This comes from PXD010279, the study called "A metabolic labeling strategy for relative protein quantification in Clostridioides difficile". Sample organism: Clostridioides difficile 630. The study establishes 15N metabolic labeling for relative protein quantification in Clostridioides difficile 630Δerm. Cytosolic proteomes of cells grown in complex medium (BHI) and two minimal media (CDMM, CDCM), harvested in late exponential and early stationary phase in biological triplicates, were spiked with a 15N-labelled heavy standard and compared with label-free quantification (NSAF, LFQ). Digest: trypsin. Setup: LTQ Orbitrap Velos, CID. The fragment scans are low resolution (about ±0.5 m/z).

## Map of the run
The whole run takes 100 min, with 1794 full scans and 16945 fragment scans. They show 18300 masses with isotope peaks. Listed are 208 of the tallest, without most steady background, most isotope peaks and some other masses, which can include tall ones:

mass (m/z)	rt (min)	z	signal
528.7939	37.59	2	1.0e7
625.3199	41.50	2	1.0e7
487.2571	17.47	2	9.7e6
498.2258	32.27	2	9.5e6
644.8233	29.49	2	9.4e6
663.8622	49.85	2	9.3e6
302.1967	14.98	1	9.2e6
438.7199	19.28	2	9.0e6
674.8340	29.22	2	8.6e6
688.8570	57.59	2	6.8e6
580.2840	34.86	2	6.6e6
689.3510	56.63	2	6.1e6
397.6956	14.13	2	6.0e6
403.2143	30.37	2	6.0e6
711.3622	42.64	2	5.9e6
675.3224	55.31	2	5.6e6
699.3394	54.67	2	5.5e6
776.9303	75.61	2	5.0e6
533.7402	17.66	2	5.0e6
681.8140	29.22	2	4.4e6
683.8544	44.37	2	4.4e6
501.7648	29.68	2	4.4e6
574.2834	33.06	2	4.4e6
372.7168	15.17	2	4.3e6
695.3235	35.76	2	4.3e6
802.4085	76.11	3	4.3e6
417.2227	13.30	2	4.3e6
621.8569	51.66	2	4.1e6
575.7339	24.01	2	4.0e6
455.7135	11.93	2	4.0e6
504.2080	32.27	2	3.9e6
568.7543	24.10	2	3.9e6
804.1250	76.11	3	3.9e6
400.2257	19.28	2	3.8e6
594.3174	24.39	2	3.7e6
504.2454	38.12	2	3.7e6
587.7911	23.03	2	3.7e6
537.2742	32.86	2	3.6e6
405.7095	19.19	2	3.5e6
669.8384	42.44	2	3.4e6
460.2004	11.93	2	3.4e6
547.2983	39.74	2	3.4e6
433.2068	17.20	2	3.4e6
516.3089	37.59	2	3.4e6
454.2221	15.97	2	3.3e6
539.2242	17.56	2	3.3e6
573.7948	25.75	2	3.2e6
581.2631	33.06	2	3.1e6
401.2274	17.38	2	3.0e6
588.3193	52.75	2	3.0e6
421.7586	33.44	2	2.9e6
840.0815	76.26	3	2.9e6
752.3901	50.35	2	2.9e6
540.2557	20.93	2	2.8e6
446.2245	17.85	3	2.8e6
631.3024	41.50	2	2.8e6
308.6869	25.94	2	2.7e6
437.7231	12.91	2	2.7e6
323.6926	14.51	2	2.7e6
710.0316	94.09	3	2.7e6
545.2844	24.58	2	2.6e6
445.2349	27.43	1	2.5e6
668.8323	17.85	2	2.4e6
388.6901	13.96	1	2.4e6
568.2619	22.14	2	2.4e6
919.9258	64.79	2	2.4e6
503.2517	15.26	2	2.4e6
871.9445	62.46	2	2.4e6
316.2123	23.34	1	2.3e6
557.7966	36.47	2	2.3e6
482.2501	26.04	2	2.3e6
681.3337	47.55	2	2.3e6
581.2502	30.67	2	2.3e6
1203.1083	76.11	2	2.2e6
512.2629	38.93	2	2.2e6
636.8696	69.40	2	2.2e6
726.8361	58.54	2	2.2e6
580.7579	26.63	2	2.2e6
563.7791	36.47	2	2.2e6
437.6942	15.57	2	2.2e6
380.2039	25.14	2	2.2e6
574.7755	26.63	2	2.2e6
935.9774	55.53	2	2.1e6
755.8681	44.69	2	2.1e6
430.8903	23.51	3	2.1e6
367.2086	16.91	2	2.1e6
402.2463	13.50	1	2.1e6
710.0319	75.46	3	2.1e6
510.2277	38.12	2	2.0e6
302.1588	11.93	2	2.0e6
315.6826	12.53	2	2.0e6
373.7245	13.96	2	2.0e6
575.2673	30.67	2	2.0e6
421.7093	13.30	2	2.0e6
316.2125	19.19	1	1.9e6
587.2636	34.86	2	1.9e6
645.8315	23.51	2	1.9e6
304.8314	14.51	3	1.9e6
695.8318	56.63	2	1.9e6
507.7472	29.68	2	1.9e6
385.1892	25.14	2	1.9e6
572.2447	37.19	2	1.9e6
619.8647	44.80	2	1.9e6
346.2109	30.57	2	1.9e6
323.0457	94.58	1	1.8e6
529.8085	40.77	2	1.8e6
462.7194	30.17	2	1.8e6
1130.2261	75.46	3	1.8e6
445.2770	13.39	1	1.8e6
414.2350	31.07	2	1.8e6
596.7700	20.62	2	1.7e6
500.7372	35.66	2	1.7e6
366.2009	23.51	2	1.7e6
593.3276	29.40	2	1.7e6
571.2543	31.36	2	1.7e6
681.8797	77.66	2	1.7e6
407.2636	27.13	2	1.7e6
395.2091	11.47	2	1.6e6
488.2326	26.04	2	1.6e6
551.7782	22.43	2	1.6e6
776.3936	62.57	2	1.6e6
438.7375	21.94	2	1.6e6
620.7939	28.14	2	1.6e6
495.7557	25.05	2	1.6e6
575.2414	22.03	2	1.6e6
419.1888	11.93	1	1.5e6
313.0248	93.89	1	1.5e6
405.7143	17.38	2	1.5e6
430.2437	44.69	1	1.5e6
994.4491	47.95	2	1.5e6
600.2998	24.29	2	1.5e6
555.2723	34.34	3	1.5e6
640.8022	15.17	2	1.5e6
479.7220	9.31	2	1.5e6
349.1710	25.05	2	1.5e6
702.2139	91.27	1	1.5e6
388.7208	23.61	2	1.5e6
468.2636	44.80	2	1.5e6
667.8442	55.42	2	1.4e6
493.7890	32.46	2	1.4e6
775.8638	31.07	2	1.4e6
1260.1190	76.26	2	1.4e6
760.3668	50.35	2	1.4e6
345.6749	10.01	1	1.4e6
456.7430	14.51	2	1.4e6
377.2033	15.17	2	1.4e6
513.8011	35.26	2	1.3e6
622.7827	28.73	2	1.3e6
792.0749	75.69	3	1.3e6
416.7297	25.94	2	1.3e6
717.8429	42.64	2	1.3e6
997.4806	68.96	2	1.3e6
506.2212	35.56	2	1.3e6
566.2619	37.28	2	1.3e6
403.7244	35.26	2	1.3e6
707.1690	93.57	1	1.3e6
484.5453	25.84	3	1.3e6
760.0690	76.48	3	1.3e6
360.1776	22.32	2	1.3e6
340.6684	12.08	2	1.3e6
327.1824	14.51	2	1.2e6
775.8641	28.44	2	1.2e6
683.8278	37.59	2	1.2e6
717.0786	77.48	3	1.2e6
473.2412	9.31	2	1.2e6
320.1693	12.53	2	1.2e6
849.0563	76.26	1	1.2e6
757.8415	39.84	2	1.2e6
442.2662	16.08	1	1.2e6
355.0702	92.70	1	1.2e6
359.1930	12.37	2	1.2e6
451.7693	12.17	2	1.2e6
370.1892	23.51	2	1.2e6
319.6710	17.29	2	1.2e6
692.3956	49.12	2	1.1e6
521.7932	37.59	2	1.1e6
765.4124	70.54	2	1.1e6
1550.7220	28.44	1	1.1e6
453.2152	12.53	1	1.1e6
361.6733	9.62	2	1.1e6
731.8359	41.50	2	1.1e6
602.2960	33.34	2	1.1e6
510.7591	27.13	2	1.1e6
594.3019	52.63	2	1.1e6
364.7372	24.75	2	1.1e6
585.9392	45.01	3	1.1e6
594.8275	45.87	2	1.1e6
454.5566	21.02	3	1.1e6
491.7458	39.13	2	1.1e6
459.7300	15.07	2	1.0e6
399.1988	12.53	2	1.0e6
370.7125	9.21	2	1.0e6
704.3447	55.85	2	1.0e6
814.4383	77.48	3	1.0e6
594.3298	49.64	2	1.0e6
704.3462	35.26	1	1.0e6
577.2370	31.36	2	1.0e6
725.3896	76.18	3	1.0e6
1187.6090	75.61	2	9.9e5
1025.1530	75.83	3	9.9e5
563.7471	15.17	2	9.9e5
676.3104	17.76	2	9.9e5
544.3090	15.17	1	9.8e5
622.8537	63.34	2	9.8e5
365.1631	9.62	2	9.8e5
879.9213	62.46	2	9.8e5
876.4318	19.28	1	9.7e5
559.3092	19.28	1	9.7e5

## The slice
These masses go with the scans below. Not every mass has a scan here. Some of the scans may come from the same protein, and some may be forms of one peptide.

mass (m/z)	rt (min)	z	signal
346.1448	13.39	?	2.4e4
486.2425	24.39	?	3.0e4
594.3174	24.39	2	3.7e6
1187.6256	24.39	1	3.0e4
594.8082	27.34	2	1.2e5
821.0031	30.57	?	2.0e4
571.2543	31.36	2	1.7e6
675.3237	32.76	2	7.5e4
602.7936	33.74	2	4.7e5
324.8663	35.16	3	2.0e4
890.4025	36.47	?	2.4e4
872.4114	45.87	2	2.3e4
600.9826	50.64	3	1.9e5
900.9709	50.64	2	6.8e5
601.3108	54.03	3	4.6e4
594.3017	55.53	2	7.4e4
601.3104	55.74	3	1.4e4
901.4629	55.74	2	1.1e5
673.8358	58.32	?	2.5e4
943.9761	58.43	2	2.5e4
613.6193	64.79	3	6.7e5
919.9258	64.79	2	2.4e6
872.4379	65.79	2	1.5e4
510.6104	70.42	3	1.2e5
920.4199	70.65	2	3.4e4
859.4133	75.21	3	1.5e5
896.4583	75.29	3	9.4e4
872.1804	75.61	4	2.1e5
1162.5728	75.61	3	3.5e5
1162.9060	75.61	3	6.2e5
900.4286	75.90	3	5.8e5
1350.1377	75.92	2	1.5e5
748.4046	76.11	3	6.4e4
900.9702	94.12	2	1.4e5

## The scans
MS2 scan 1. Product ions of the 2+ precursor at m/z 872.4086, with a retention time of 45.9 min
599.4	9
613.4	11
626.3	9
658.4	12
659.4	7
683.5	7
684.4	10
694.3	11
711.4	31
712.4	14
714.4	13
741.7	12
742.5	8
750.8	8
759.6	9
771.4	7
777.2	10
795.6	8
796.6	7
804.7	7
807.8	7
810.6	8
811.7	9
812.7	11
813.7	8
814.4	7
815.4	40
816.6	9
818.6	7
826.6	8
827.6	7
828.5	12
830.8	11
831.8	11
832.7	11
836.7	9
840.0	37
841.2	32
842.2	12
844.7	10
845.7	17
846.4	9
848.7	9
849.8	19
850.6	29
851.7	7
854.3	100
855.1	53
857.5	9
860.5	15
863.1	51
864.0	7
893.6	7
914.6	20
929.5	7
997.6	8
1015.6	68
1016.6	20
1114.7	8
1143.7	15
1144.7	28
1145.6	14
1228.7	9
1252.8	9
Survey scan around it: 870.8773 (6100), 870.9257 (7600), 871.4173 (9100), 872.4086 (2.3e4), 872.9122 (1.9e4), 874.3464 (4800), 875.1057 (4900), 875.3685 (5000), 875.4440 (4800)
Best candidate: ENGTNNVTVTDAISHAT
Conf.: 0.99
Fragment ions: 599.4: y(6); 711.4: b(7)-H2O; 714.4: y(7); 815.4: y(8); 816.6: y(8) 13C; 863.1: parent-H2O++; 914.6: y(9); 929.5: b(9); 997.6: y(10)-H2O; 1015.6: y(10); 1016.6: y(10) 13C; 1114.7: y(11); 1228.7: y(12)

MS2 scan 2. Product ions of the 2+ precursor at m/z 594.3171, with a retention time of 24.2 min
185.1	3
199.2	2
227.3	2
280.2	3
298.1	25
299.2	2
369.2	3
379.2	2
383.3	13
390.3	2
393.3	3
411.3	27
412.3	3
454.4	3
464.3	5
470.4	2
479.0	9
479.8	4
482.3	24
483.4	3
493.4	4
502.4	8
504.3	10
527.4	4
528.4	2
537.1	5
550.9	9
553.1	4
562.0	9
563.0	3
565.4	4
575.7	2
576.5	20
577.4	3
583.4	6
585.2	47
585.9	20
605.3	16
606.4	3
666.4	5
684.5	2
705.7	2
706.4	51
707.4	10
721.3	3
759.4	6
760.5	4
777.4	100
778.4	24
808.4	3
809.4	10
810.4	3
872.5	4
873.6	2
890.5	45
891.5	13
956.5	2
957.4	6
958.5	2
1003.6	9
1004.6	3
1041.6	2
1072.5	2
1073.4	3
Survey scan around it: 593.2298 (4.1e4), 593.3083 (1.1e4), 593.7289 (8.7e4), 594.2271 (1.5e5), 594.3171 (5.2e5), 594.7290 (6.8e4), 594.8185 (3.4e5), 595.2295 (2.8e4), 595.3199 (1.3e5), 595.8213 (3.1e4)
Best candidate: SPIIATTNNEK
Conf.: 0.99
Fragment ions: 185.1: b(2); 280.2: b(3)-H2O; 298.1: b(3); 383.3: a(4); 390.3: y(3); 393.3: b(4)-H2O; 411.3: b(4); 412.3: b(4) 13C; 454.4: a(5); 464.3: b(5)-H2O; 482.3: b(5); 483.4: b(5) 13C; 502.4: y(9)++; 504.3: y(4); 550.9: y(10)++; 565.4: b(6)-H2O; 583.4: b(6); 585.2: parent-H2O++; 605.3: y(5); 606.4: y(5) 13C; 666.4: b(7)-H2O; 684.5: b(7); 706.4: y(6); 707.4: y(6) 13C; 759.4: y(7)-H2O; 760.5: y(7)-H2O 13C; 777.4: y(7); 778.4: y(7) 13C; 872.5: y(8)-H2O; 873.6: y(8)-H2O 13C; 890.5: y(8); 891.5: y(8) 13C; 1003.6: y(9); 1004.6: y(9) 13C; 1041.6: b(10)

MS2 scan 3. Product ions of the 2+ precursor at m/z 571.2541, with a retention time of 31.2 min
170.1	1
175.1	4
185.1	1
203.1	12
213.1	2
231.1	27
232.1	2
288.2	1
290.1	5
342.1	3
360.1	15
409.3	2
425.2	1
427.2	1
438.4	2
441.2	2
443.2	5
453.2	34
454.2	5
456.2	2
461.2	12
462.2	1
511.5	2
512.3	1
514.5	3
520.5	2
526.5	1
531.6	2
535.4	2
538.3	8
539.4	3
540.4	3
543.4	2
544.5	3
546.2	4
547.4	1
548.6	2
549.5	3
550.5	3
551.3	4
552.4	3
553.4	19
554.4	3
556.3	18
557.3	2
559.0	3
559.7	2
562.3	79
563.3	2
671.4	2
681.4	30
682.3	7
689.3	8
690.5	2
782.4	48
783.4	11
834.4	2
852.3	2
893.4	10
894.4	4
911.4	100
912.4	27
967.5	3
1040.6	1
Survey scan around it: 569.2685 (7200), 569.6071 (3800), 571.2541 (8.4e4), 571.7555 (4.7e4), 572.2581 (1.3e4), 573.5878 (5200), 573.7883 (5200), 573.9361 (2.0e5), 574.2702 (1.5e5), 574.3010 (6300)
Best candidate: TEETLDYDR
Conf.: 0.99
Fragment ions: 175.1: y(1); 203.1: a(2); 213.1: b(2)-H2O; 231.1: b(2); 290.1: y(2); 342.1: b(3)-H2O; 360.1: b(3); 443.2: b(4)-H2O; 453.2: y(3); 454.2: y(3) 13C; 456.2: y(7)++; 461.2: b(4); 462.2: b(4) 13C; 546.2: a(5); 551.3: y(4)-NH3; 556.3: b(5)-H2O; 557.3: b(5)-H2O 13C; 562.3: parent-H2O++; 671.4: b(6)-H2O; 681.4: y(5); 682.3: y(5) 13C; 689.3: b(6); 690.5: b(6) 13C; 782.4: y(6); 783.4: y(6) 13C; 834.4: b(7)-H2O; 852.3: b(7); 893.4: y(7)-H2O; 911.4: y(7); 912.4: y(7) 13C; 967.5: b(8)

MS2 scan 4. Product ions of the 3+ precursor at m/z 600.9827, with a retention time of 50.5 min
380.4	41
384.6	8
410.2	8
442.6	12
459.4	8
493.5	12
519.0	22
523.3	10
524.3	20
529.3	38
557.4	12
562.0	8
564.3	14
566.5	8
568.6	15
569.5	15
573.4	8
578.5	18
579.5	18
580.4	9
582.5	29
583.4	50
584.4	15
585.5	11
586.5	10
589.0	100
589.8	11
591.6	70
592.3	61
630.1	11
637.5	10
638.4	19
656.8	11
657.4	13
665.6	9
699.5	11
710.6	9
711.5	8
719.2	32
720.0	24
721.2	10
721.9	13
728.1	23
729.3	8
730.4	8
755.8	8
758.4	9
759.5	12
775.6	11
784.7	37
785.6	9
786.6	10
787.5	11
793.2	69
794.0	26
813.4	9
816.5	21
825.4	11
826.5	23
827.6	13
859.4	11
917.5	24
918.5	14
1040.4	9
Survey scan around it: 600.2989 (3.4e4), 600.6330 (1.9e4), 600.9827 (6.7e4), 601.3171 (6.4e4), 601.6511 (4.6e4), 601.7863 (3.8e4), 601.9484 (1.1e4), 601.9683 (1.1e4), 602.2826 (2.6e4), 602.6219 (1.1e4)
Best candidate: EVLENNNATDIQIISK
Conf.: 0.90
Fragment ions: 459.4: y(8)++; 493.5: b(9)++; 728.1: b(13)++; 730.4: y(13)++; 784.7: b(14)++; 813.4: b(7); 816.5: y(7); 917.5: y(8); 918.5: y(8) 13C

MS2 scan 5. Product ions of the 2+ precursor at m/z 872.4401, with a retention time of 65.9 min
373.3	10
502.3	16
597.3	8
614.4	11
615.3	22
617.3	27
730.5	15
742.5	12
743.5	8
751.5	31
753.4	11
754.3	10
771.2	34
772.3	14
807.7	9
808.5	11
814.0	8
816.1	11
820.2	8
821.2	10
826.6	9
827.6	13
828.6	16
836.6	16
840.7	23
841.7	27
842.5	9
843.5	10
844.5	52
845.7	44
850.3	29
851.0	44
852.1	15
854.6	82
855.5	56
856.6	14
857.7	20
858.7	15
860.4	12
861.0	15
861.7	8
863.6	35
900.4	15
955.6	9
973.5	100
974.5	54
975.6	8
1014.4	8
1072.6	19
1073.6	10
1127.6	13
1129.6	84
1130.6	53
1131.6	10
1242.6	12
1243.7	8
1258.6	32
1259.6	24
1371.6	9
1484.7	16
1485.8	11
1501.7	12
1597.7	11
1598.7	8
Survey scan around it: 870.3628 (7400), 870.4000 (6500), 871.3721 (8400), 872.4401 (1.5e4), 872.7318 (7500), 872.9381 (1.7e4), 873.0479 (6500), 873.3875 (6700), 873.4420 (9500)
Best candidate: IEN(deam)QEGVENLDEILK
Conf.: 0.75
Alternatives: IENQ(deam)EGVENLDEILK (0.20)
Fragment ions (first sequence): 373.3: y(3); 502.3: y(4); 597.3: b(5)-H2O; 615.3: b(5); 617.3: y(5); 730.5: y(6); 742.5: y(13)-H2O++; 751.5: y(13)++; 753.4: b(7)-H2O; 771.2: b(7); 772.3: b(7) 13C; 816.1: y(14)++; 844.5: y(7); 863.6: parent-H2O++; 900.4: b(8); 973.5: y(8); 974.5: y(8) 13C; 1014.4: b(9); 1072.6: y(9); 1073.6: y(9) 13C; 1127.6: b(10); 1129.6: y(10); 1130.6: y(10) 13C; 1242.6: b(11); 1243.7: b(11) 13C; 1258.6: y(11); 1259.6: y(11) 13C; 1371.6: b(12); 1484.7: b(13); 1485.8: b(13) 13C; 1501.7: y(13); 1597.7: b(14); 1598.7: b(14) 13C

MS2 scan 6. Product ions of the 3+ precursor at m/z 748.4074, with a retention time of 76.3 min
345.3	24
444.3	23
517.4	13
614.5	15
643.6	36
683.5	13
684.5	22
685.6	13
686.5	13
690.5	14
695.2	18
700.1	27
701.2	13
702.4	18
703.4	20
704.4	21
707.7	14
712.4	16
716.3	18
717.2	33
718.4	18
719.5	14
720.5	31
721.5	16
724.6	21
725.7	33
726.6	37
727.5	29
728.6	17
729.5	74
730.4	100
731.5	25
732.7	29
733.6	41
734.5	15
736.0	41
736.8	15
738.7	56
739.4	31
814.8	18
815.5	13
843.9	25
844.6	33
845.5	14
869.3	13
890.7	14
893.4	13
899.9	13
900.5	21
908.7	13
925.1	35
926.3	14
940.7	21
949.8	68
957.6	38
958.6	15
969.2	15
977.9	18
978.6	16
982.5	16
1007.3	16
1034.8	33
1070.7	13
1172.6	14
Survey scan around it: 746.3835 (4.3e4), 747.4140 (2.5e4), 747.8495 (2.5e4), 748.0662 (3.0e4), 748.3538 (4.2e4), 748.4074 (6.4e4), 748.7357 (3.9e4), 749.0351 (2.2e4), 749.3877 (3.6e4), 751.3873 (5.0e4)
Best candidate: GLAEDVKSGDSILIDDGLVGLR picked at isotope +1
Conf.: 0.90
Fragment ions: 345.3: y(3); 444.3: y(4); 614.5: y(6); 643.6: b(13)++; 700.1: b(14)++; 712.4: y(7)-NH3; 729.5: y(7); 844.6: y(8); 845.5: y(8) 13C; 949.8: b(19)++; 957.6: y(9); 958.6: y(9) 13C; 969.2: b(20)-H2O++; 1034.8: b(21)++; 1070.7: y(10); 1172.6: b(12)

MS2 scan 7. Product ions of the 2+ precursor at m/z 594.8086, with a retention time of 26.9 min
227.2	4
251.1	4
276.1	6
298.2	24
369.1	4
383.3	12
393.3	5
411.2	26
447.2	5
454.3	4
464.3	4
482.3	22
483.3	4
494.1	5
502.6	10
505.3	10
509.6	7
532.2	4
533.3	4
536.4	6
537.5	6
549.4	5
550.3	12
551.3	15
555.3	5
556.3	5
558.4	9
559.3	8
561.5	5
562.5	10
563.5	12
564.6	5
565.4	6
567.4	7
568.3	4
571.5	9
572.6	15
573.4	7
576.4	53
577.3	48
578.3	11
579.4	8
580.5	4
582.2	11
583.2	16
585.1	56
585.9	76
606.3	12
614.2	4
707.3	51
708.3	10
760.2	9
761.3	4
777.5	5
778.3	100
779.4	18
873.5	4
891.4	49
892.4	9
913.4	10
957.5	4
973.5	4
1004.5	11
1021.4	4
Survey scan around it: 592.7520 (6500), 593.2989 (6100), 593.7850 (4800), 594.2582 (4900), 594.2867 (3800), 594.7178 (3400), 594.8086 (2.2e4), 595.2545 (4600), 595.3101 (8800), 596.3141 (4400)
Compared with scan 2, the neutral mass is about 0.98 Da heavier. Recurring here: scan 2's b(3), b(4), b(5), b(6) and y(10)++.
Best candidate: SPIIATTNN(deam)EK
Conf.: 0.60
Alternatives: SPIIATTN(deam)NEK (0.35)
Fragment ions (first sequence): 276.1: y(2); 298.2: b(3); 383.3: a(4); 393.3: b(4)-H2O; 411.2: b(4); 454.3: a(5); 464.3: b(5)-H2O; 482.3: b(5); 483.3: b(5) 13C; 505.3: y(4); 551.3: y(10)++; 555.3: a(6); 565.4: b(6)-H2O; 583.2: b(6); 585.9: parent-H2O++; 606.3: y(5); 707.3: y(6); 708.3: y(6) 13C; 760.2: y(7)-H2O; 778.3: y(7); 779.4: y(7) 13C; 873.5: y(8)-H2O; 891.4: y(8); 892.4: y(8) 13C; 913.4: b(9); 1004.5: y(9)

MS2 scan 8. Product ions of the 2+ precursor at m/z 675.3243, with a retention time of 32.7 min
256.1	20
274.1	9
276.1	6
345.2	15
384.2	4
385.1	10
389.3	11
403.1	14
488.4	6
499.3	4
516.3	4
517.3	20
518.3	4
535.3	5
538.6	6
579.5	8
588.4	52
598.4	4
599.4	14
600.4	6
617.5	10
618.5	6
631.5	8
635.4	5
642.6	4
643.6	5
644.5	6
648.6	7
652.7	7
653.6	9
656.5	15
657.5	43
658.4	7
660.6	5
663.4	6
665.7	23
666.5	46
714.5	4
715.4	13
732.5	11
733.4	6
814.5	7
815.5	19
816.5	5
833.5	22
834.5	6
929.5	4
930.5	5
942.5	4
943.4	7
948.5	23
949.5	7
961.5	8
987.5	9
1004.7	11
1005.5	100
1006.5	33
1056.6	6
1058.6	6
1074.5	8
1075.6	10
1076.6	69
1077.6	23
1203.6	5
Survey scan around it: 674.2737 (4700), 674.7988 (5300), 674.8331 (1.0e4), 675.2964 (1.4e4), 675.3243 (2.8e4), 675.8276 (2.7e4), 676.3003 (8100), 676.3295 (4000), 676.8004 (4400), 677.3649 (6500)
Best candidate: SSVAGN(deam)TDEVIEK
Conf.: 0.99
Fragment ions: 256.1: b(3)-H2O; 274.1: b(3); 276.1: y(2); 345.2: b(4); 384.2: b(5)-H2O; 389.3: y(3); 488.4: y(4); 499.3: b(6)-H2O; 517.3: b(6); 518.3: b(6) 13C; 579.5: y(11)-H2O++; 588.4: y(11)++; 599.4: y(5)-H2O; 617.5: y(5); 666.5: parent-H2O++; 714.5: y(6)-H2O; 715.4: b(8)-H2O or y(6)-NH3; 732.5: y(6); 733.4: b(8); 815.5: y(7)-H2O; 833.5: y(7); 930.5: y(8)-H2O; 943.4: b(10)-H2O; 948.5: y(8); 949.5: y(8) 13C; 961.5: b(10); 987.5: y(9)-H2O; 1005.5: y(9); 1006.5: y(9) 13C; 1056.6: b(11)-H2O; 1058.6: y(10)-H2O; 1074.5: b(11); 1076.6: y(10); 1077.6: y(10) 13C; 1203.6: b(12)

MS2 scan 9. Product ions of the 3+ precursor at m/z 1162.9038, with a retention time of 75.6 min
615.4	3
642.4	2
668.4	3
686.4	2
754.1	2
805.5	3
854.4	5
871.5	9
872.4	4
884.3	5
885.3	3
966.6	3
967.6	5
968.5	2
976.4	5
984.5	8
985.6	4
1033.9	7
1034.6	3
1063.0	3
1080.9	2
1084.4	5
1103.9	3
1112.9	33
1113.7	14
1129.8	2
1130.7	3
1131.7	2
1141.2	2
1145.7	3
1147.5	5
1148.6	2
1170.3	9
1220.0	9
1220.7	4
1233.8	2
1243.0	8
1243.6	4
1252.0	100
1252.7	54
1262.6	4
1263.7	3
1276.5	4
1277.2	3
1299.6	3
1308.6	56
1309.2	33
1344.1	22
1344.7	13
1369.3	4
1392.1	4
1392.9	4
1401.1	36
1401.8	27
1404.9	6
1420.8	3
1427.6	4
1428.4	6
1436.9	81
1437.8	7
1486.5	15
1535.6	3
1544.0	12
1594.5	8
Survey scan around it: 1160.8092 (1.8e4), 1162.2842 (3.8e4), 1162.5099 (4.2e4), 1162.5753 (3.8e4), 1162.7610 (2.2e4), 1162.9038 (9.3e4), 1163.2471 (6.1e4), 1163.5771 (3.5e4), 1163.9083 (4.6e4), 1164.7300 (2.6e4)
Best candidate: unidentified

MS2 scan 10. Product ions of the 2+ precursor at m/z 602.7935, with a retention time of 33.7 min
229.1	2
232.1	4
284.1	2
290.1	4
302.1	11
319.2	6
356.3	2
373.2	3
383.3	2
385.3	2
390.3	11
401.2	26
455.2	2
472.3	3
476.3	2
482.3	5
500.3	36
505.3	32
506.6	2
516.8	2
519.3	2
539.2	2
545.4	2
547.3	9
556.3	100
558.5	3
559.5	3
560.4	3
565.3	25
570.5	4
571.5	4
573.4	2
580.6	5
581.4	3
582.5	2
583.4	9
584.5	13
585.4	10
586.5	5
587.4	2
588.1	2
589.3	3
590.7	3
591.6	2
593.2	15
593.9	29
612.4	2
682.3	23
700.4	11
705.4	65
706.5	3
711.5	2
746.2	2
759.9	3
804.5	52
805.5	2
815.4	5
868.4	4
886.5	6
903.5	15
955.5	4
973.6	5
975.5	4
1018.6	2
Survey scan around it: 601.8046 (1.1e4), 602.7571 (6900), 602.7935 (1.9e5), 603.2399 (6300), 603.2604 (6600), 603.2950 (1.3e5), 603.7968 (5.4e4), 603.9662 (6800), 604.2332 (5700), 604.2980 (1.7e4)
Best candidate: DGEVVTVDASRG
Conf.: 0.99
Fragment ions: 232.1: y(2); 284.1: b(3)-H2O; 302.1: b(3); 319.2: y(3); 383.3: b(4)-H2O; 390.3: y(4); 401.2: b(4); 472.3: a(5); 482.3: b(5)-H2O; 500.3: b(5); 505.3: y(5); 545.4: y(11)++; 556.3: b(11)-H2O++; 565.3: b(11)++; 583.4: b(6)-H2O; 593.9: parent-H2O++; 682.3: b(7)-H2O; 700.4: b(7); 705.4: y(7); 706.5: y(7) 13C; 804.5: y(8); 805.5: y(8) 13C; 815.4: b(8); 868.4: b(9)-H2O; 903.5: y(9); 955.5: b(10)-H2O; 973.6: b(10)

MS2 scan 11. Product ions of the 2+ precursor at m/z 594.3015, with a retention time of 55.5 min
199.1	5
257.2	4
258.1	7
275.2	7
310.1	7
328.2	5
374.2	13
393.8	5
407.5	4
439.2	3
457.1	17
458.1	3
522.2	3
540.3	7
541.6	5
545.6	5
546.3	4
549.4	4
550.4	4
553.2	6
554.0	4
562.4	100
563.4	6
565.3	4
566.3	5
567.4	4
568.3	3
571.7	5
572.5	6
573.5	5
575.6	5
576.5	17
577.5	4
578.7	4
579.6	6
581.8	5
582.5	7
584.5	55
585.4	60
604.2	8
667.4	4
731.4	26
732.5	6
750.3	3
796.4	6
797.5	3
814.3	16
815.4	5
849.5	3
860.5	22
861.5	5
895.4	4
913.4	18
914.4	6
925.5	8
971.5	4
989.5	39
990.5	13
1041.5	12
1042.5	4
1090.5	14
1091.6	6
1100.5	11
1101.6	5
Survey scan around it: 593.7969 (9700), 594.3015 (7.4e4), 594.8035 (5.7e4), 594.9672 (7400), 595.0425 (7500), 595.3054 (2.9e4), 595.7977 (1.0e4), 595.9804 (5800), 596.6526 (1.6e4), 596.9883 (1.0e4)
Best candidate: PTEEM(ox)PIVQK
Conf.: 0.99
Fragment ions: 199.1: b(2); 257.2: y(2)-H2O; 258.1: y(2)-NH3; 275.2: y(2); 310.1: b(3)-H2O; 328.2: b(3); 374.2: y(3); 439.2: b(4)-H2O; 457.1: b(4); 458.1: b(4) 13C; 566.3: y(5)-H2O; 584.5: y(5); 585.4: parent-H2O++; 604.2: b(5); 731.4: y(6); 732.5: y(6) 13C; 796.4: b(7)-H2O; 797.5: b(7)-H2O 13C; 814.3: b(7); 815.4: b(7) 13C; 860.5: y(7); 861.5: y(7) 13C; 895.4: b(8)-H2O; 913.4: b(8); 914.4: b(8) 13C; 971.5: y(8)-H2O; 989.5: y(8); 990.5: y(8) 13C; 1041.5: b(9); 1042.5: b(9) 13C; 1090.5: y(9); 1091.6: y(9) 13C

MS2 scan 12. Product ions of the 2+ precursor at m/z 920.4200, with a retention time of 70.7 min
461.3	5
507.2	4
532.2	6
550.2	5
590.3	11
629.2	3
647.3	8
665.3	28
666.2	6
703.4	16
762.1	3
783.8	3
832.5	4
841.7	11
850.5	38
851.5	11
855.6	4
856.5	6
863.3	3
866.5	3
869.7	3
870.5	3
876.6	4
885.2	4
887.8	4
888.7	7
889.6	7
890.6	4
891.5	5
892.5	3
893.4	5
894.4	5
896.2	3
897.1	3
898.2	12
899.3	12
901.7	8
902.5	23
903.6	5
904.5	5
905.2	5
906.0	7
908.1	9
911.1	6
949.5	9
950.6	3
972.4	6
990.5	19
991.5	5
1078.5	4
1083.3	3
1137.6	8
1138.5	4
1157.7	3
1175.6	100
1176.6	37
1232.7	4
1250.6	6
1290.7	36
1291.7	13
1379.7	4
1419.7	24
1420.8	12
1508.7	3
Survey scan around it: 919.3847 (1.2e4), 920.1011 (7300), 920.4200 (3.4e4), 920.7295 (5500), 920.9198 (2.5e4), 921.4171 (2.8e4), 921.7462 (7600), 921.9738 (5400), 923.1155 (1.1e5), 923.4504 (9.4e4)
Best candidate: TGN(deam)FEDPEVFLEEGQK
Conf.: 0.95
Fragment ions: 461.3: y(4); 532.2: b(5)-H2O; 550.2: b(5); 590.3: y(5); 647.3: b(6)-H2O; 665.3: b(6); 666.2: b(6) 13C; 703.4: y(6); 841.7: y(14)++; 850.5: y(7); 851.5: y(7) 13C; 863.3: a(8); 891.5: b(8); 892.5: b(8) 13C; 949.5: y(8); 950.6: y(8) 13C; 972.4: b(9)-H2O; 990.5: b(9); 991.5: b(9) 13C; 1078.5: y(9); 1137.6: b(10); 1138.5: b(10) 13C; 1157.7: y(10)-H2O; 1175.6: y(10); 1176.6: y(10) 13C; 1232.7: b(11)-H2O; 1250.6: b(11); 1290.7: y(11); 1291.7: y(11) 13C; 1379.7: b(12); 1419.7: y(12); 1420.8: y(12) 13C; 1508.7: b(13)

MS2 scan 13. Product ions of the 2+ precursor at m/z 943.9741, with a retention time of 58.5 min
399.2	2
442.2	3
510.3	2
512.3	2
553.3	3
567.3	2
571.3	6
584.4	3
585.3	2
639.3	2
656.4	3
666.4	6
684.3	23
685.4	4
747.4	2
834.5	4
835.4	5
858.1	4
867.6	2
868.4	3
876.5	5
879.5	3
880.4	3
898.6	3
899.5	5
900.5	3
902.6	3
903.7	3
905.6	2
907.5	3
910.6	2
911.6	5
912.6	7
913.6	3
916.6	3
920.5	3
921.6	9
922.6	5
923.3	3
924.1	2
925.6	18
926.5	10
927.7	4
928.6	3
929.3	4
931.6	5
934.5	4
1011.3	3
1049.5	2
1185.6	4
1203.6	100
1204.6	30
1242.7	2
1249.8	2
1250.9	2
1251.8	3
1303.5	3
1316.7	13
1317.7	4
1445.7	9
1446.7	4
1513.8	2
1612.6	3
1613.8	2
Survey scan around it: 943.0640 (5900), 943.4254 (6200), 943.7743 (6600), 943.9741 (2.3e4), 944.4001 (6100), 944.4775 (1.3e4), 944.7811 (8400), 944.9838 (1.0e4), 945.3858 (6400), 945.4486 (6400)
Against scan 11, this peptide measures about 699.35 Da heavier. Recurring here: that scan's y(5). Moved by the same mass: scan 11's b(5) to 1303.5 (b(12) here), b(7) to 1513.8 (b(14) here).
Best candidate: GDLGVEIPTEEM(diox)PIVQK
Conf.: 0.90
Fragment ions: 442.2: b(5); 553.3: b(6)-H2O; 567.3: y(5)-NH3; 571.3: b(6); 584.4: y(5); 656.4: a(7); 666.4: b(7)-H2O; 684.3: b(7); 685.4: b(7) 13C; 747.4: y(6); 858.1: y(15)++; 876.5: y(7); 1185.6: y(10)-H2O; 1203.6: y(10); 1204.6: y(10) 13C; 1303.5: b(12); 1316.7: y(11); 1317.7: y(11) 13C; 1445.7: y(12); 1446.7: y(12) 13C; 1513.8: b(14)

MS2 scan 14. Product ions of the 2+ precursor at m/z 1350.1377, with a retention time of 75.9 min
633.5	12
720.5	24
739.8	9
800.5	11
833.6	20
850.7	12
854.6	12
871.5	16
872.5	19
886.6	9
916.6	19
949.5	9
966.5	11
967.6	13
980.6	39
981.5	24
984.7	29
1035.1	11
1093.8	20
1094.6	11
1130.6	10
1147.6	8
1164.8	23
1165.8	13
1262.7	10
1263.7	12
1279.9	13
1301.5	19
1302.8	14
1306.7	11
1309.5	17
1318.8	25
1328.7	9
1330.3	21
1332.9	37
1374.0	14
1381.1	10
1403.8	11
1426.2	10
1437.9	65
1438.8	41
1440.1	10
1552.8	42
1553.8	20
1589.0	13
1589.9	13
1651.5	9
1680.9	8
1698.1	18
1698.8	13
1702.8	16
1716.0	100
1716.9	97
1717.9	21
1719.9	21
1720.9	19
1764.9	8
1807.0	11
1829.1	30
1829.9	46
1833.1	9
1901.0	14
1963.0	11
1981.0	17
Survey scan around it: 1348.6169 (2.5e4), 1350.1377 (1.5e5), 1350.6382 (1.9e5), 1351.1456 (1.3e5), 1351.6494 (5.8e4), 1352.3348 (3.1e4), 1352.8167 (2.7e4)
Best candidate: AEVTDVANAIYDGTDAIM(ox)LSGETAAGK
Conf.: 0.99
Fragment ions: 633.5: y(7); 720.5: y(8); 800.5: b(8); 833.6: y(9); 854.6: b(9)-NH3; 871.5: b(9); 966.5: b(10)-H2O; 967.6: b(10)-NH3; 980.6: y(10); 981.5: y(10) 13C; 984.7: b(10); 1093.8: y(11); 1094.6: y(11) 13C; 1147.6: b(11); 1164.8: y(12); 1165.8: y(12) 13C; 1262.7: b(12); 1279.9: y(13); 1302.8: b(13)-NH3; 1403.8: b(14)-NH3; 1437.9: y(15); 1438.8: y(15) 13C; 1552.8: y(16); 1553.8: y(16) 13C; 1716.0: y(17); 1716.9: y(17) 13C; 1719.9: b(17); 1720.9: b(17) 13C; 1829.1: y(18); 1963.0: b(19)-NH3

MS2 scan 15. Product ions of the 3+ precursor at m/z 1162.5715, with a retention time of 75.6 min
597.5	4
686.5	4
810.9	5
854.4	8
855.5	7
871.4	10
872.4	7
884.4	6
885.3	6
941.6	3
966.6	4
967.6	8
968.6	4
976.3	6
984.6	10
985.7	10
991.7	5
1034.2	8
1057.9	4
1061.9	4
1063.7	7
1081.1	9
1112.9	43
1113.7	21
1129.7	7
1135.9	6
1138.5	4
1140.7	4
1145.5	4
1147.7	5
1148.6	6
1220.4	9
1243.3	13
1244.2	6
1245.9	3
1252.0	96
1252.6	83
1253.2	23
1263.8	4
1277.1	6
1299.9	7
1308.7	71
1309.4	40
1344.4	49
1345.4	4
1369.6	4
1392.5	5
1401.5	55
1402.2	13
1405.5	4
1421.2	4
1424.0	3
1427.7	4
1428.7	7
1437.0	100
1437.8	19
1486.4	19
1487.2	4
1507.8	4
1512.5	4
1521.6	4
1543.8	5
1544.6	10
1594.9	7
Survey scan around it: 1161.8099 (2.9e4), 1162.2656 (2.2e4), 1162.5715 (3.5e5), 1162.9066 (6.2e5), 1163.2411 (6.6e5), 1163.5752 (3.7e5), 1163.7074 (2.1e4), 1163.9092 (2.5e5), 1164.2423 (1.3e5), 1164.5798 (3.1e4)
Against scan 14, the neutral mass is about 786.43 Da heavier. Recurring here: that scan's b(9), b(10) and b(11).
Best candidate: AEVTDVANAIYDGTDAIM(ox)LSGETAAGKYPVEAVK
Conf.: 0.90
Fragment ions: 686.5: b(7); 854.4: b(9)-NH3; 871.4: b(9); 872.4: b(9) 13C; 966.6: b(10)-H2O; 984.6: b(10); 1034.2: b(20)++; 1112.9: y(22)++; 1147.7: b(11); 1252.0: y(24)++; 1277.1: b(26)++

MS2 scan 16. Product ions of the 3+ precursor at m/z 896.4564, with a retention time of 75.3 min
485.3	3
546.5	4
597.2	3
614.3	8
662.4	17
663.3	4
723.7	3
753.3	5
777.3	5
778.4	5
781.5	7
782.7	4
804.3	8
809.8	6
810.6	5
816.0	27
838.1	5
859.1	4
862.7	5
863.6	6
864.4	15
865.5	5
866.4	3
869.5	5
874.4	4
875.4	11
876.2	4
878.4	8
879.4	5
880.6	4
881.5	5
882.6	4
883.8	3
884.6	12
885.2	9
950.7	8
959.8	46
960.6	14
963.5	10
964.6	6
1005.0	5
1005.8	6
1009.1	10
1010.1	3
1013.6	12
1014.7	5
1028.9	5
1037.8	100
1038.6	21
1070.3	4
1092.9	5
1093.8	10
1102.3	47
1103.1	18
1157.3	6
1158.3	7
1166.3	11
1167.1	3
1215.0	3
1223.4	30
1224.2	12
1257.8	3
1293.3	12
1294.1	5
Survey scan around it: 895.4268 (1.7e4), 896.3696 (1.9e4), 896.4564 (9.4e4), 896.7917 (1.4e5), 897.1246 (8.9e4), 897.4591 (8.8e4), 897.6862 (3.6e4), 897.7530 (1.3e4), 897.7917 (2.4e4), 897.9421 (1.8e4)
Best candidate: IENQEGVENLDEILKVSDGIM(ox)VAR
Conf.: 0.99
Fragment ions: 485.3: b(4); 614.3: b(5); 662.4: y(6); 663.3: y(6) 13C; 753.3: b(7)-NH3; 777.3: y(7); 781.5: y(14)++; 816.0: y(22)+++; 838.1: y(15)++; 864.4: y(8); 865.5: y(8) 13C; 959.8: y(17)++; 963.5: y(9); 964.6: y(9) 13C; 1009.1: y(18)++; 1013.6: b(18)++; 1037.8: y(19)++; 1102.3: y(20)++; 1166.3: y(21)++; 1223.4: y(22)++

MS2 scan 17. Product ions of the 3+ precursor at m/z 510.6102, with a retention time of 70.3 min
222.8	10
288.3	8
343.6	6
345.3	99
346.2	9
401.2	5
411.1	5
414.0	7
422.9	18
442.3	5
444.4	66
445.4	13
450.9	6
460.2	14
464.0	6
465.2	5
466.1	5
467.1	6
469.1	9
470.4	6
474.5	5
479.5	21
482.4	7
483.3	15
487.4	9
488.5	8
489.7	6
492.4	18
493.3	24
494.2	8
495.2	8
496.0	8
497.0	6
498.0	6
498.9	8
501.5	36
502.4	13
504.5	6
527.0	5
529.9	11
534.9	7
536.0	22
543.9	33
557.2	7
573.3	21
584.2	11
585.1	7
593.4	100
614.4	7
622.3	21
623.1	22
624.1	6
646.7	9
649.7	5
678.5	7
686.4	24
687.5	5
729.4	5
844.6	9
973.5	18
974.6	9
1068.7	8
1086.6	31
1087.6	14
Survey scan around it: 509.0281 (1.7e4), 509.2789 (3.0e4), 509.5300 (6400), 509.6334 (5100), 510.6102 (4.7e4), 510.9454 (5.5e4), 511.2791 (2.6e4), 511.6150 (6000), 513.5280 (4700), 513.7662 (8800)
Best candidate: SGDSILIDDGLVGLR
Conf.: 0.99
Fragment ions: 222.8: y(4)++; 288.3: y(2); 345.3: y(3); 401.2: b(8)++; 422.9: y(8)++; 442.3: b(5)-H2O; 444.4: y(4); 445.4: y(4) 13C; 460.2: b(5); 470.4: y(9)-H2O++; 479.5: y(9)++; 487.4: b(10)++; 534.9: b(11)-H2O++; 536.0: y(10)++; 543.9: b(11)++; 573.3: b(6); 593.4: b(12)++; 614.4: y(6); 622.3: b(13)++; 678.5: b(14)++; 686.4: b(7); 687.5: b(7) 13C; 729.4: y(7); 844.6: y(8); 973.5: b(10); 974.6: b(10) 13C; 1068.7: b(11)-H2O; 1086.6: b(11); 1087.6: b(11) 13C

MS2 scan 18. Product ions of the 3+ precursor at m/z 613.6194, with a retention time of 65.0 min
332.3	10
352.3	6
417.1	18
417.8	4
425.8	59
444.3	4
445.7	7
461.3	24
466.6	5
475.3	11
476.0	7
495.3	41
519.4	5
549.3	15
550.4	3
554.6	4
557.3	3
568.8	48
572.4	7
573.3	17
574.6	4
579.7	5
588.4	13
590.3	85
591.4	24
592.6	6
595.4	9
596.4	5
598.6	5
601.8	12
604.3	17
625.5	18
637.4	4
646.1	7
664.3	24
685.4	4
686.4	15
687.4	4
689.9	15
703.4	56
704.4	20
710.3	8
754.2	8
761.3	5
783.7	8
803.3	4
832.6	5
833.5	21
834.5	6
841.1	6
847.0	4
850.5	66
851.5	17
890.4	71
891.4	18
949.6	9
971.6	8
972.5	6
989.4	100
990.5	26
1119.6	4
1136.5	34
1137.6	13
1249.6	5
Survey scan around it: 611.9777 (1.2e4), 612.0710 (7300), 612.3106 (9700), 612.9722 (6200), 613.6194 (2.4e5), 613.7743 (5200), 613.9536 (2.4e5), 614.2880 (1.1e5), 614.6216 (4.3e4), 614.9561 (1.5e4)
Compared with scan 12, this peptide measures about 0.99 Da lighter. Recurring here: that scan's y(4), y(5), y(6), y(7) and y(8).
Best candidate: TGNFEDPEVFLEEGQK
Conf.: 0.99
Fragment ions: 332.3: y(3); 352.3: y(6)++; 425.8: y(7)++; 444.3: y(4)-NH3; 445.7: b(8)++; 461.3: y(4); 475.3: y(8)++; 495.3: b(9)++; 549.3: b(5); 550.4: b(5) 13C; 568.8: b(10)++; 572.4: y(5)-H2O; 573.3: y(5)-NH3; 588.4: y(10)++; 590.3: y(5); 591.4: y(5) 13C; 625.5: b(11)++; 646.1: y(11)++; 664.3: b(6); 685.4: y(6)-H2O; 686.4: y(6)-NH3; 687.4: y(6)-NH3 13C; 689.9: b(12)++; 703.4: y(6); 704.4: y(6) 13C; 710.3: y(12)++; 761.3: b(7); 783.7: y(13)++; 833.5: y(7)-NH3; 834.5: y(7)-NH3 13C; 841.1: y(14)++; 847.0: b(15)++; 850.5: y(7); 851.5: y(7) 13C; 890.4: b(8); 891.4: b(8) 13C; 949.6: y(8); 989.4: b(9); 990.5: b(9) 13C; 1136.5: b(10); 1137.6: b(10) 13C; 1249.6: b(11)

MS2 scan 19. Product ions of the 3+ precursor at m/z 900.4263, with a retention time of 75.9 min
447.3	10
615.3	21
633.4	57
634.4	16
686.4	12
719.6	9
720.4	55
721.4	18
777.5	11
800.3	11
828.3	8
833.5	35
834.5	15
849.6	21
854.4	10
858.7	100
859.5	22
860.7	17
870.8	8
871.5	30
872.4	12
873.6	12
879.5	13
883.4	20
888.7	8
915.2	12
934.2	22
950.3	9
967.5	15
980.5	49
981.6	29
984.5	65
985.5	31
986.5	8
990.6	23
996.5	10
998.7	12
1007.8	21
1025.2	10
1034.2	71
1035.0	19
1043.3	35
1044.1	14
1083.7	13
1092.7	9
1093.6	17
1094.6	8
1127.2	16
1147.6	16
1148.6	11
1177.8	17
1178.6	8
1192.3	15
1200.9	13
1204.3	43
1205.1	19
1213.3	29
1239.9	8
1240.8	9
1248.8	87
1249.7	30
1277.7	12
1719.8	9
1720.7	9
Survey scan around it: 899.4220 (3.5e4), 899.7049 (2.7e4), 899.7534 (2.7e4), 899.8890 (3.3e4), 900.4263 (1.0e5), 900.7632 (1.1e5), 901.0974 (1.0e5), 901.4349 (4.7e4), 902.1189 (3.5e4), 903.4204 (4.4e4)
Same neutral mass as scan 14, at another charge and at about the same time. The peaks in common include that scan's b(10), b(11), b(17), y(7), y(8), y(9), y(10) and y(11).
Best candidate: AEVTDVANAIYDGTDAIM(ox)LSGETAAGK
Conf.: 0.99
Fragment ions: 447.3: y(5); 615.3: b(6); 633.4: y(7); 634.4: y(7) 13C; 686.4: b(7); 719.6: y(15)++; 720.4: y(8); 721.4: y(8) 13C; 800.3: b(8); 833.5: y(9); 834.5: y(9) 13C; 854.4: b(9)-NH3; 858.7: y(17)++; 860.7: b(17)++; 871.5: b(9); 872.4: b(9) 13C; 915.2: y(18)++; 934.2: b(18)++; 950.3: y(19)++; 967.5: b(10)-NH3; 980.5: y(10); 981.6: y(10) 13C; 984.5: b(10); 985.5: b(10) 13C; 990.6: b(19)++; 998.7: y(20)-H2O++; 1007.8: y(20)++; 1025.2: b(20)-H2O++; 1034.2: b(20)++; 1043.3: y(21)++; 1083.7: y(22)-H2O++; 1092.7: y(22)++; 1093.6: y(11); 1094.6: y(11) 13C; 1127.2: b(22)++; 1147.6: b(11); 1148.6: b(11) 13C; 1177.8: b(23)++; 1200.9: y(24)++; 1204.3: b(24)-H2O++; 1213.3: b(24)++; 1248.8: b(25)++; 1719.8: b(17); 1720.7: b(17) 13C

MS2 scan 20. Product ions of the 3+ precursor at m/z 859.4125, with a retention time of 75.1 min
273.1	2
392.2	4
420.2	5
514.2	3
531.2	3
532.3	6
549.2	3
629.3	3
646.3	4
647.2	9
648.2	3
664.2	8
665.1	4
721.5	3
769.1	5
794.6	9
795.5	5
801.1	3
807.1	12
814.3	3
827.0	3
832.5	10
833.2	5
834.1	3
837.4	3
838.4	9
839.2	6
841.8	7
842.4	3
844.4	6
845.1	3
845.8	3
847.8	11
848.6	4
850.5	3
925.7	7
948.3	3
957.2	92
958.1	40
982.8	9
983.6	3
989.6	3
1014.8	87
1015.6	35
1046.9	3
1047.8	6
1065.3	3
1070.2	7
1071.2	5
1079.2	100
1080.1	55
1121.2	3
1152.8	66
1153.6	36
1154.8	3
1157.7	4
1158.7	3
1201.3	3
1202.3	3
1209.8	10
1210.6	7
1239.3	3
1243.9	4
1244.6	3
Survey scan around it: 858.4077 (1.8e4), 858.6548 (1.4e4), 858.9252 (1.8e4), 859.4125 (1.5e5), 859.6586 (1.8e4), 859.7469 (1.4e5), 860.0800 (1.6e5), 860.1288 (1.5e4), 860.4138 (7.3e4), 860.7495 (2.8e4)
Against scan 18, the neutral mass is about 737.38 Da heavier. Recurring here: that scan's b(5) and b(9). Shifted by that mass, divided by the ion's charge: that scan's y(7)++ to 794.6 (y(13)++ here), y(10)++ to 957.2 (y(16)++ here), y(11)++ to 1014.8 (y(17)++ here), y(12)++ to 1079.2 (y(18)++ here), y(13)++ to 1152.8 (y(19)++ here).
Best candidate: TGNFEDPEVFLEEGQKFTITM(ox)K
Conf.: 0.90
Fragment ions: 273.1: b(3); 420.2: b(4); 531.2: b(5)-H2O; 532.3: b(5)-NH3; 549.2: b(5); 646.3: b(6)-H2O; 647.2: b(6)-NH3; 648.2: b(6)-NH3 13C; 794.6: y(13)++; 807.1: y(20)+++; 957.2: y(16)++; 989.6: b(9); 1014.8: y(17)++; 1079.2: y(18)++; 1152.8: y(19)++; 1209.8: y(20)++

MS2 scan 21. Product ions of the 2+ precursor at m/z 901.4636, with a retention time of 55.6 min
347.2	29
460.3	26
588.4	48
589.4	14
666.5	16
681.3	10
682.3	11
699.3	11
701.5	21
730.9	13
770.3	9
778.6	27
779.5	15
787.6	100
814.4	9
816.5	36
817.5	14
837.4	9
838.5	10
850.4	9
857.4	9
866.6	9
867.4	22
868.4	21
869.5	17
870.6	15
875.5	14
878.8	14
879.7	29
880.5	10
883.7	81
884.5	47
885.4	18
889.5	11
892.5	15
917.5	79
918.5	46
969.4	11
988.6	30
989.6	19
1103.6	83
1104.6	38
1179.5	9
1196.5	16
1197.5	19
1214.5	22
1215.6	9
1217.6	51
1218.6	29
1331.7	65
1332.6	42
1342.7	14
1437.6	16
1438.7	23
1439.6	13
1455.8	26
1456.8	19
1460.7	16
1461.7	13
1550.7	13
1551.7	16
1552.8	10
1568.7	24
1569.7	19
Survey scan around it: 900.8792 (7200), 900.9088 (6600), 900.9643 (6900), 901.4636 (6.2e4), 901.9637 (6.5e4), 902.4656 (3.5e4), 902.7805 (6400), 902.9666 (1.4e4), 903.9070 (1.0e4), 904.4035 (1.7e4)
Against scan 4, the neutral mass is about 0.99 Da heavier. Shared peaks include scan 4's y(7), y(8) and y(13)++.
Best candidate: EVLENNN(deam)ATDIQIISK
Conf.: 0.98
Fragment ions: 347.2: y(3); 460.3: y(4); 588.4: y(5); 589.4: y(5) 13C; 666.5: y(12)++; 681.3: b(6)-H2O; 682.3: b(6)-NH3; 699.3: b(6); 701.5: y(6); 730.9: y(13)++; 787.6: y(14)++; 814.4: b(7); 816.5: y(7); 817.5: y(7) 13C; 857.4: a(8); 867.4: b(8)-H2O; 892.5: parent-H2O++; 917.5: y(8); 918.5: y(8) 13C; 969.4: b(9)-NH3; 988.6: y(9); 989.6: y(9) 13C; 1103.6: y(10); 1104.6: y(10) 13C; 1196.5: b(11)-H2O; 1197.5: b(11)-NH3; 1214.5: b(11); 1215.6: b(11) 13C; 1217.6: y(11); 1218.6: y(11) 13C; 1331.7: y(12); 1332.6: y(12) 13C; 1342.7: b(12); 1437.6: b(13)-H2O; 1438.7: b(13)-NH3; 1439.6: b(13)-NH3 13C; 1455.8: b(13); 1456.8: b(13) 13C; 1460.7: y(13); 1461.7: y(13) 13C; 1550.7: b(14)-H2O; 1551.7: b(14)-NH3; 1552.8: b(14)-NH3 13C; 1568.7: b(14); 1569.7: b(14) 13C

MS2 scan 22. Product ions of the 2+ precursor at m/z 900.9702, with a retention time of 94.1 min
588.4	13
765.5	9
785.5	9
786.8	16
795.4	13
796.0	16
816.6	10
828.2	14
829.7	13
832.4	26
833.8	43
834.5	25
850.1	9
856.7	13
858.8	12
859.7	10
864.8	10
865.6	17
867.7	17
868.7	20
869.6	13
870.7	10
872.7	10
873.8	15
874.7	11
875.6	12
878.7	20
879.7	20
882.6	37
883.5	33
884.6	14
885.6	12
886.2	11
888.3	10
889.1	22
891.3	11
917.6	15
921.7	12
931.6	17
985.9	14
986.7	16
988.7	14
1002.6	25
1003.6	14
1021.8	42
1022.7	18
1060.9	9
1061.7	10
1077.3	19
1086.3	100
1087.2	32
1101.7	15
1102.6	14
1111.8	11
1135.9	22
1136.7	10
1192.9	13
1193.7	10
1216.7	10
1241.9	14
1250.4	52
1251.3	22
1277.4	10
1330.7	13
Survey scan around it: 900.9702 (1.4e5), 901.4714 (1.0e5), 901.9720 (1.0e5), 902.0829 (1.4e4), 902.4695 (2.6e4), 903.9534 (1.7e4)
Compared with scan 21, this peptide measures about 0.99 Da lighter. Recurring here: that scan's y(5), y(7), y(8) and y(9).
Best candidate: EVLENNNATDIQIISK
Conf.: 0.90
Fragment ions: 588.4: y(5); 795.4: b(7)-H2O; 816.6: y(7); 917.6: y(8); 988.7: y(9); 1216.7: y(11); 1330.7: y(12)

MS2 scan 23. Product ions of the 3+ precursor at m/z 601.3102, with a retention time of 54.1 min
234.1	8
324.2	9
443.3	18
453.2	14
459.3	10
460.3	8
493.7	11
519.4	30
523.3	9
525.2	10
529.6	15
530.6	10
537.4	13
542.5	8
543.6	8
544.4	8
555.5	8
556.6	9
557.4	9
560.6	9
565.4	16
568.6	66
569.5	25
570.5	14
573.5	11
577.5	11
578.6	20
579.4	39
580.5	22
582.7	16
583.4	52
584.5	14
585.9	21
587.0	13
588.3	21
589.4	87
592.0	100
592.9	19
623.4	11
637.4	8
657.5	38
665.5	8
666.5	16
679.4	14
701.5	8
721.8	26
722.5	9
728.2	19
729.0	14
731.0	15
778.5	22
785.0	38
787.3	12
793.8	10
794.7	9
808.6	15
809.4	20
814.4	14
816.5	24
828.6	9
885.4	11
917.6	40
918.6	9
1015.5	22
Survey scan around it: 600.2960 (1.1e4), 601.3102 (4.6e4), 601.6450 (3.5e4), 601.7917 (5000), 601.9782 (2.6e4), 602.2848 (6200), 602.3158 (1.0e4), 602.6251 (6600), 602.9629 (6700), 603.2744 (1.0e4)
The same neutral mass as scan 21, at another charge, but 2 min earlier. A modification may sit on another residue here, which would move the fragments between the two sites. Recurring here: scan 21's b(7), y(5), y(6), y(7), y(8), y(12)++, y(13)++ and y(14)++.
Best candidate: EVLEN(deam)NNATDIQIISK
Conf.: 0.50
Alternatives: EVLENN(deam)NATDIQIISK (0.25); EVLENNN(deam)ATDIQIISK (0.20)
Fragment ions (first sequence): 234.1: y(2); 324.2: b(3)-H2O; 453.2: b(4)-H2O; 459.3: y(8)++; 493.7: b(9)++; 588.3: y(5); 657.5: y(12)-H2O++; 666.5: y(12)++; 701.5: y(6); 731.0: y(13)++; 785.0: b(14)++; 787.3: y(14)++; 814.4: b(7); 816.5: y(7); 885.4: b(8); 917.6: y(8); 918.6: y(8) 13C

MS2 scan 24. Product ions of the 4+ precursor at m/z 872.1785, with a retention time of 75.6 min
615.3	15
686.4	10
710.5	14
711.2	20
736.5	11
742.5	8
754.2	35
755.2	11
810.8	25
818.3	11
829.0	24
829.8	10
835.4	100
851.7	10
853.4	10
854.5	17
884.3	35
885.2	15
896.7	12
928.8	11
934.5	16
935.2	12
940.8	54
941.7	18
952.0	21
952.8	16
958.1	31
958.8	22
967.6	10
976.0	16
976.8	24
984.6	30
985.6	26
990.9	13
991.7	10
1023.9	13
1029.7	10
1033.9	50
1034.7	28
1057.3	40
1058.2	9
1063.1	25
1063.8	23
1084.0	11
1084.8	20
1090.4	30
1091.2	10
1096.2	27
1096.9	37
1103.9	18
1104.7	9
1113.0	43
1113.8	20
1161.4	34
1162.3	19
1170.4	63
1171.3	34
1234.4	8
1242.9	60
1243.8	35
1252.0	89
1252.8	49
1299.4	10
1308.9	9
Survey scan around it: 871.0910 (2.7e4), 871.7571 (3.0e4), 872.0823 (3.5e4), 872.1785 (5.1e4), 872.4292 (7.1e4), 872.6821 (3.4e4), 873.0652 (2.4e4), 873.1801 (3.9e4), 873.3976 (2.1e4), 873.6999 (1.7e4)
The same neutral mass as scan 15, at another charge and at about the same time. Recurring here: that scan's b(7), b(10), y(22)++ and y(24)++.
Best candidate: AEVTDVANAIYDGTDAIM(ox)LSGETAAGKYPVEAVK
Conf.: 0.90
Fragment ions: 615.3: b(6); 686.4: b(7); 853.4: b(9)-H2O; 884.3: y(17)++; 940.8: y(18)++; 958.1: y(28)+++; 976.0: y(19)++; 984.6: b(10); 1033.9: b(20)++ or y(20)++; 1084.0: y(21)++; 1113.0: y(22)++; 1170.4: y(23)++; 1252.0: y(24)++

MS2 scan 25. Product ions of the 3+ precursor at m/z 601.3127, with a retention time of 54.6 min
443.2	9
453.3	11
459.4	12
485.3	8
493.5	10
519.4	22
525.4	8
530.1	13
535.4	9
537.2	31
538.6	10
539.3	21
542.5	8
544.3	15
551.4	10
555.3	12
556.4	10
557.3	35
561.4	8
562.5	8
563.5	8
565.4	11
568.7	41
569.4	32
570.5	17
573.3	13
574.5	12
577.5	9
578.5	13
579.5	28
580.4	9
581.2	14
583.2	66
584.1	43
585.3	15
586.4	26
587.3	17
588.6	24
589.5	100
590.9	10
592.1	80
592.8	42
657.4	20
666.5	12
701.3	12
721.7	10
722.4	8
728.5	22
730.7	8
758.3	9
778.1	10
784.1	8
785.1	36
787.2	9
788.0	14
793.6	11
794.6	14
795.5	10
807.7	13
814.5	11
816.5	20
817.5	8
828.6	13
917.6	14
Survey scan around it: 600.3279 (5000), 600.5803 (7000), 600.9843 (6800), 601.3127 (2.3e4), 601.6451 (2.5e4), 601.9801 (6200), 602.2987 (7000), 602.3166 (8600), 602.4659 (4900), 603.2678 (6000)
Best candidate: EVLENNN(deam)ATDIQIISK
Conf.: 0.45
Alternatives: EVLEN(deam)NNATDIQIISK (0.25); EVLENN(deam)NATDIQIISK (0.25)
Fragment ions (first sequence): 453.3: b(4)-H2O; 459.4: y(8)++; 551.4: b(10)++; 588.6: y(5); 666.5: y(12)++; 701.3: y(6); 728.5: b(13)++; 785.1: b(14)++; 814.5: b(7); 816.5: y(7); 817.5: y(7) 13C; 917.6: y(8)

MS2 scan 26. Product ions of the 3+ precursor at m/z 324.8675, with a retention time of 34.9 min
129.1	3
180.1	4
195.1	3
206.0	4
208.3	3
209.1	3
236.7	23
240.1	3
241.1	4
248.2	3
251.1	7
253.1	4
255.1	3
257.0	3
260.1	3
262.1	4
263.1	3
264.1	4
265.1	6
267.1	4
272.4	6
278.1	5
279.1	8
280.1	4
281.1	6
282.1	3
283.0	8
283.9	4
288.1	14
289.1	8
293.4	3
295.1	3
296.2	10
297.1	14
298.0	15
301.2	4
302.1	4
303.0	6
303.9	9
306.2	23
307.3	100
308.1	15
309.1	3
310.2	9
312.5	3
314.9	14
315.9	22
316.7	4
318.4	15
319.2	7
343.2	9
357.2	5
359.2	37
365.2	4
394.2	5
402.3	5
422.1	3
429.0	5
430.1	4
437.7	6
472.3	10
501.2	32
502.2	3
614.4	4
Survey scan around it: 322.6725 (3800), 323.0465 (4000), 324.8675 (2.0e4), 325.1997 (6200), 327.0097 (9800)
Best candidate: KASDVLAIR
Conf.: 0.75
Alternatives: anything else (0.25)
Fragment ions: 236.7: y(4)++; 288.1: y(2); 307.3: b(6)++; 343.2: b(7)++; 359.2: y(3); 402.3: b(4); 472.3: y(4); 501.2: b(5); 502.2: b(5) 13C; 614.4: b(6)

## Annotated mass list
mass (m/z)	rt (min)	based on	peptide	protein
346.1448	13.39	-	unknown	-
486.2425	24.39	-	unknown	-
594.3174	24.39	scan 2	SPIIATTNNEK	pyk
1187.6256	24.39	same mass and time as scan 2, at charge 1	SPIIATTNNEK	pyk
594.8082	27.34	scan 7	SPIIATTNN(deam)EK (site uncertain)	pyk
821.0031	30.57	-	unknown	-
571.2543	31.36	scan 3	TEETLDYDR	pyk
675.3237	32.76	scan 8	SSVAGN(deam)TDEVIEK	pyk
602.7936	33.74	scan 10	DGEVVTVDASRG	pyk
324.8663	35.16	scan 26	KASDVLAIR (uncertain)	pyk, if the peptide is right
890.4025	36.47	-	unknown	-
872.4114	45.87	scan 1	ENGTNNVTVTDAISHAT	pyk
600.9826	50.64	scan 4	EVLENNNATDIQIISK	pyk
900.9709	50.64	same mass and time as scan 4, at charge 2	EVLENNNATDIQIISK	pyk
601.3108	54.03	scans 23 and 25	EVLEN(deam)NNATDIQIISK (site uncertain)	pyk
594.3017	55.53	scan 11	PTEEM(ox)PIVQK	pyk
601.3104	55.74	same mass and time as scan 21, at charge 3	EVLENNN(deam)ATDIQIISK	pyk
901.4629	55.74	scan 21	EVLENNN(deam)ATDIQIISK	pyk
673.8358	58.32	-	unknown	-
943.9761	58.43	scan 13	GDLGVEIPTEEM(diox)PIVQK	pyk
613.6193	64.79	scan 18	TGNFEDPEVFLEEGQK	pyk
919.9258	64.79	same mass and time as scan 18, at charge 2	TGNFEDPEVFLEEGQK	pyk
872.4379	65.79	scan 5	IEN(deam)QEGVENLDEILK (site uncertain)	pyk
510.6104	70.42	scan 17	SGDSILIDDGLVGLR	pyk
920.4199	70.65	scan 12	TGN(deam)FEDPEVFLEEGQK	pyk
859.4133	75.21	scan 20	TGNFEDPEVFLEEGQKFTITM(ox)K	pyk
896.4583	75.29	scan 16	IENQEGVENLDEILKVSDGIM(ox)VAR	pyk
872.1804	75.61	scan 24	AEVTDVANAIYDGTDAIM(ox)LSGETAAGKYPVEAVK	pyk
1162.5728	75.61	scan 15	AEVTDVANAIYDGTDAIM(ox)LSGETAAGKYPVEAVK	pyk
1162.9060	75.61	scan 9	unknown	-
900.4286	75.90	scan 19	AEVTDVANAIYDGTDAIM(ox)LSGETAAGK	pyk
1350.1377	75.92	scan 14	AEVTDVANAIYDGTDAIM(ox)LSGETAAGK	pyk
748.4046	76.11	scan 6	GLAEDVKSGDSILIDDGLVGLR picked at isotope +1	pyk
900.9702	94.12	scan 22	EVLENNNATDIQIISK	pyk

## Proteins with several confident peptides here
- Scans 1, 2, 3, 4, 5, 6, 7, 8, 10, 11, 12, 13, 14, 15, 16, 17, 18, 19, 20, 21, 22, 23, 24 and 25: 16 peptides of Pyruvate kinase (pyk, Q180P2). These scans cover residues 78-99, 114-135, 207-263, 295-328, 337-345, 349-365, 397-407, 423-435 and 565-576 of its 586 residues. Scan 26 may belong here too.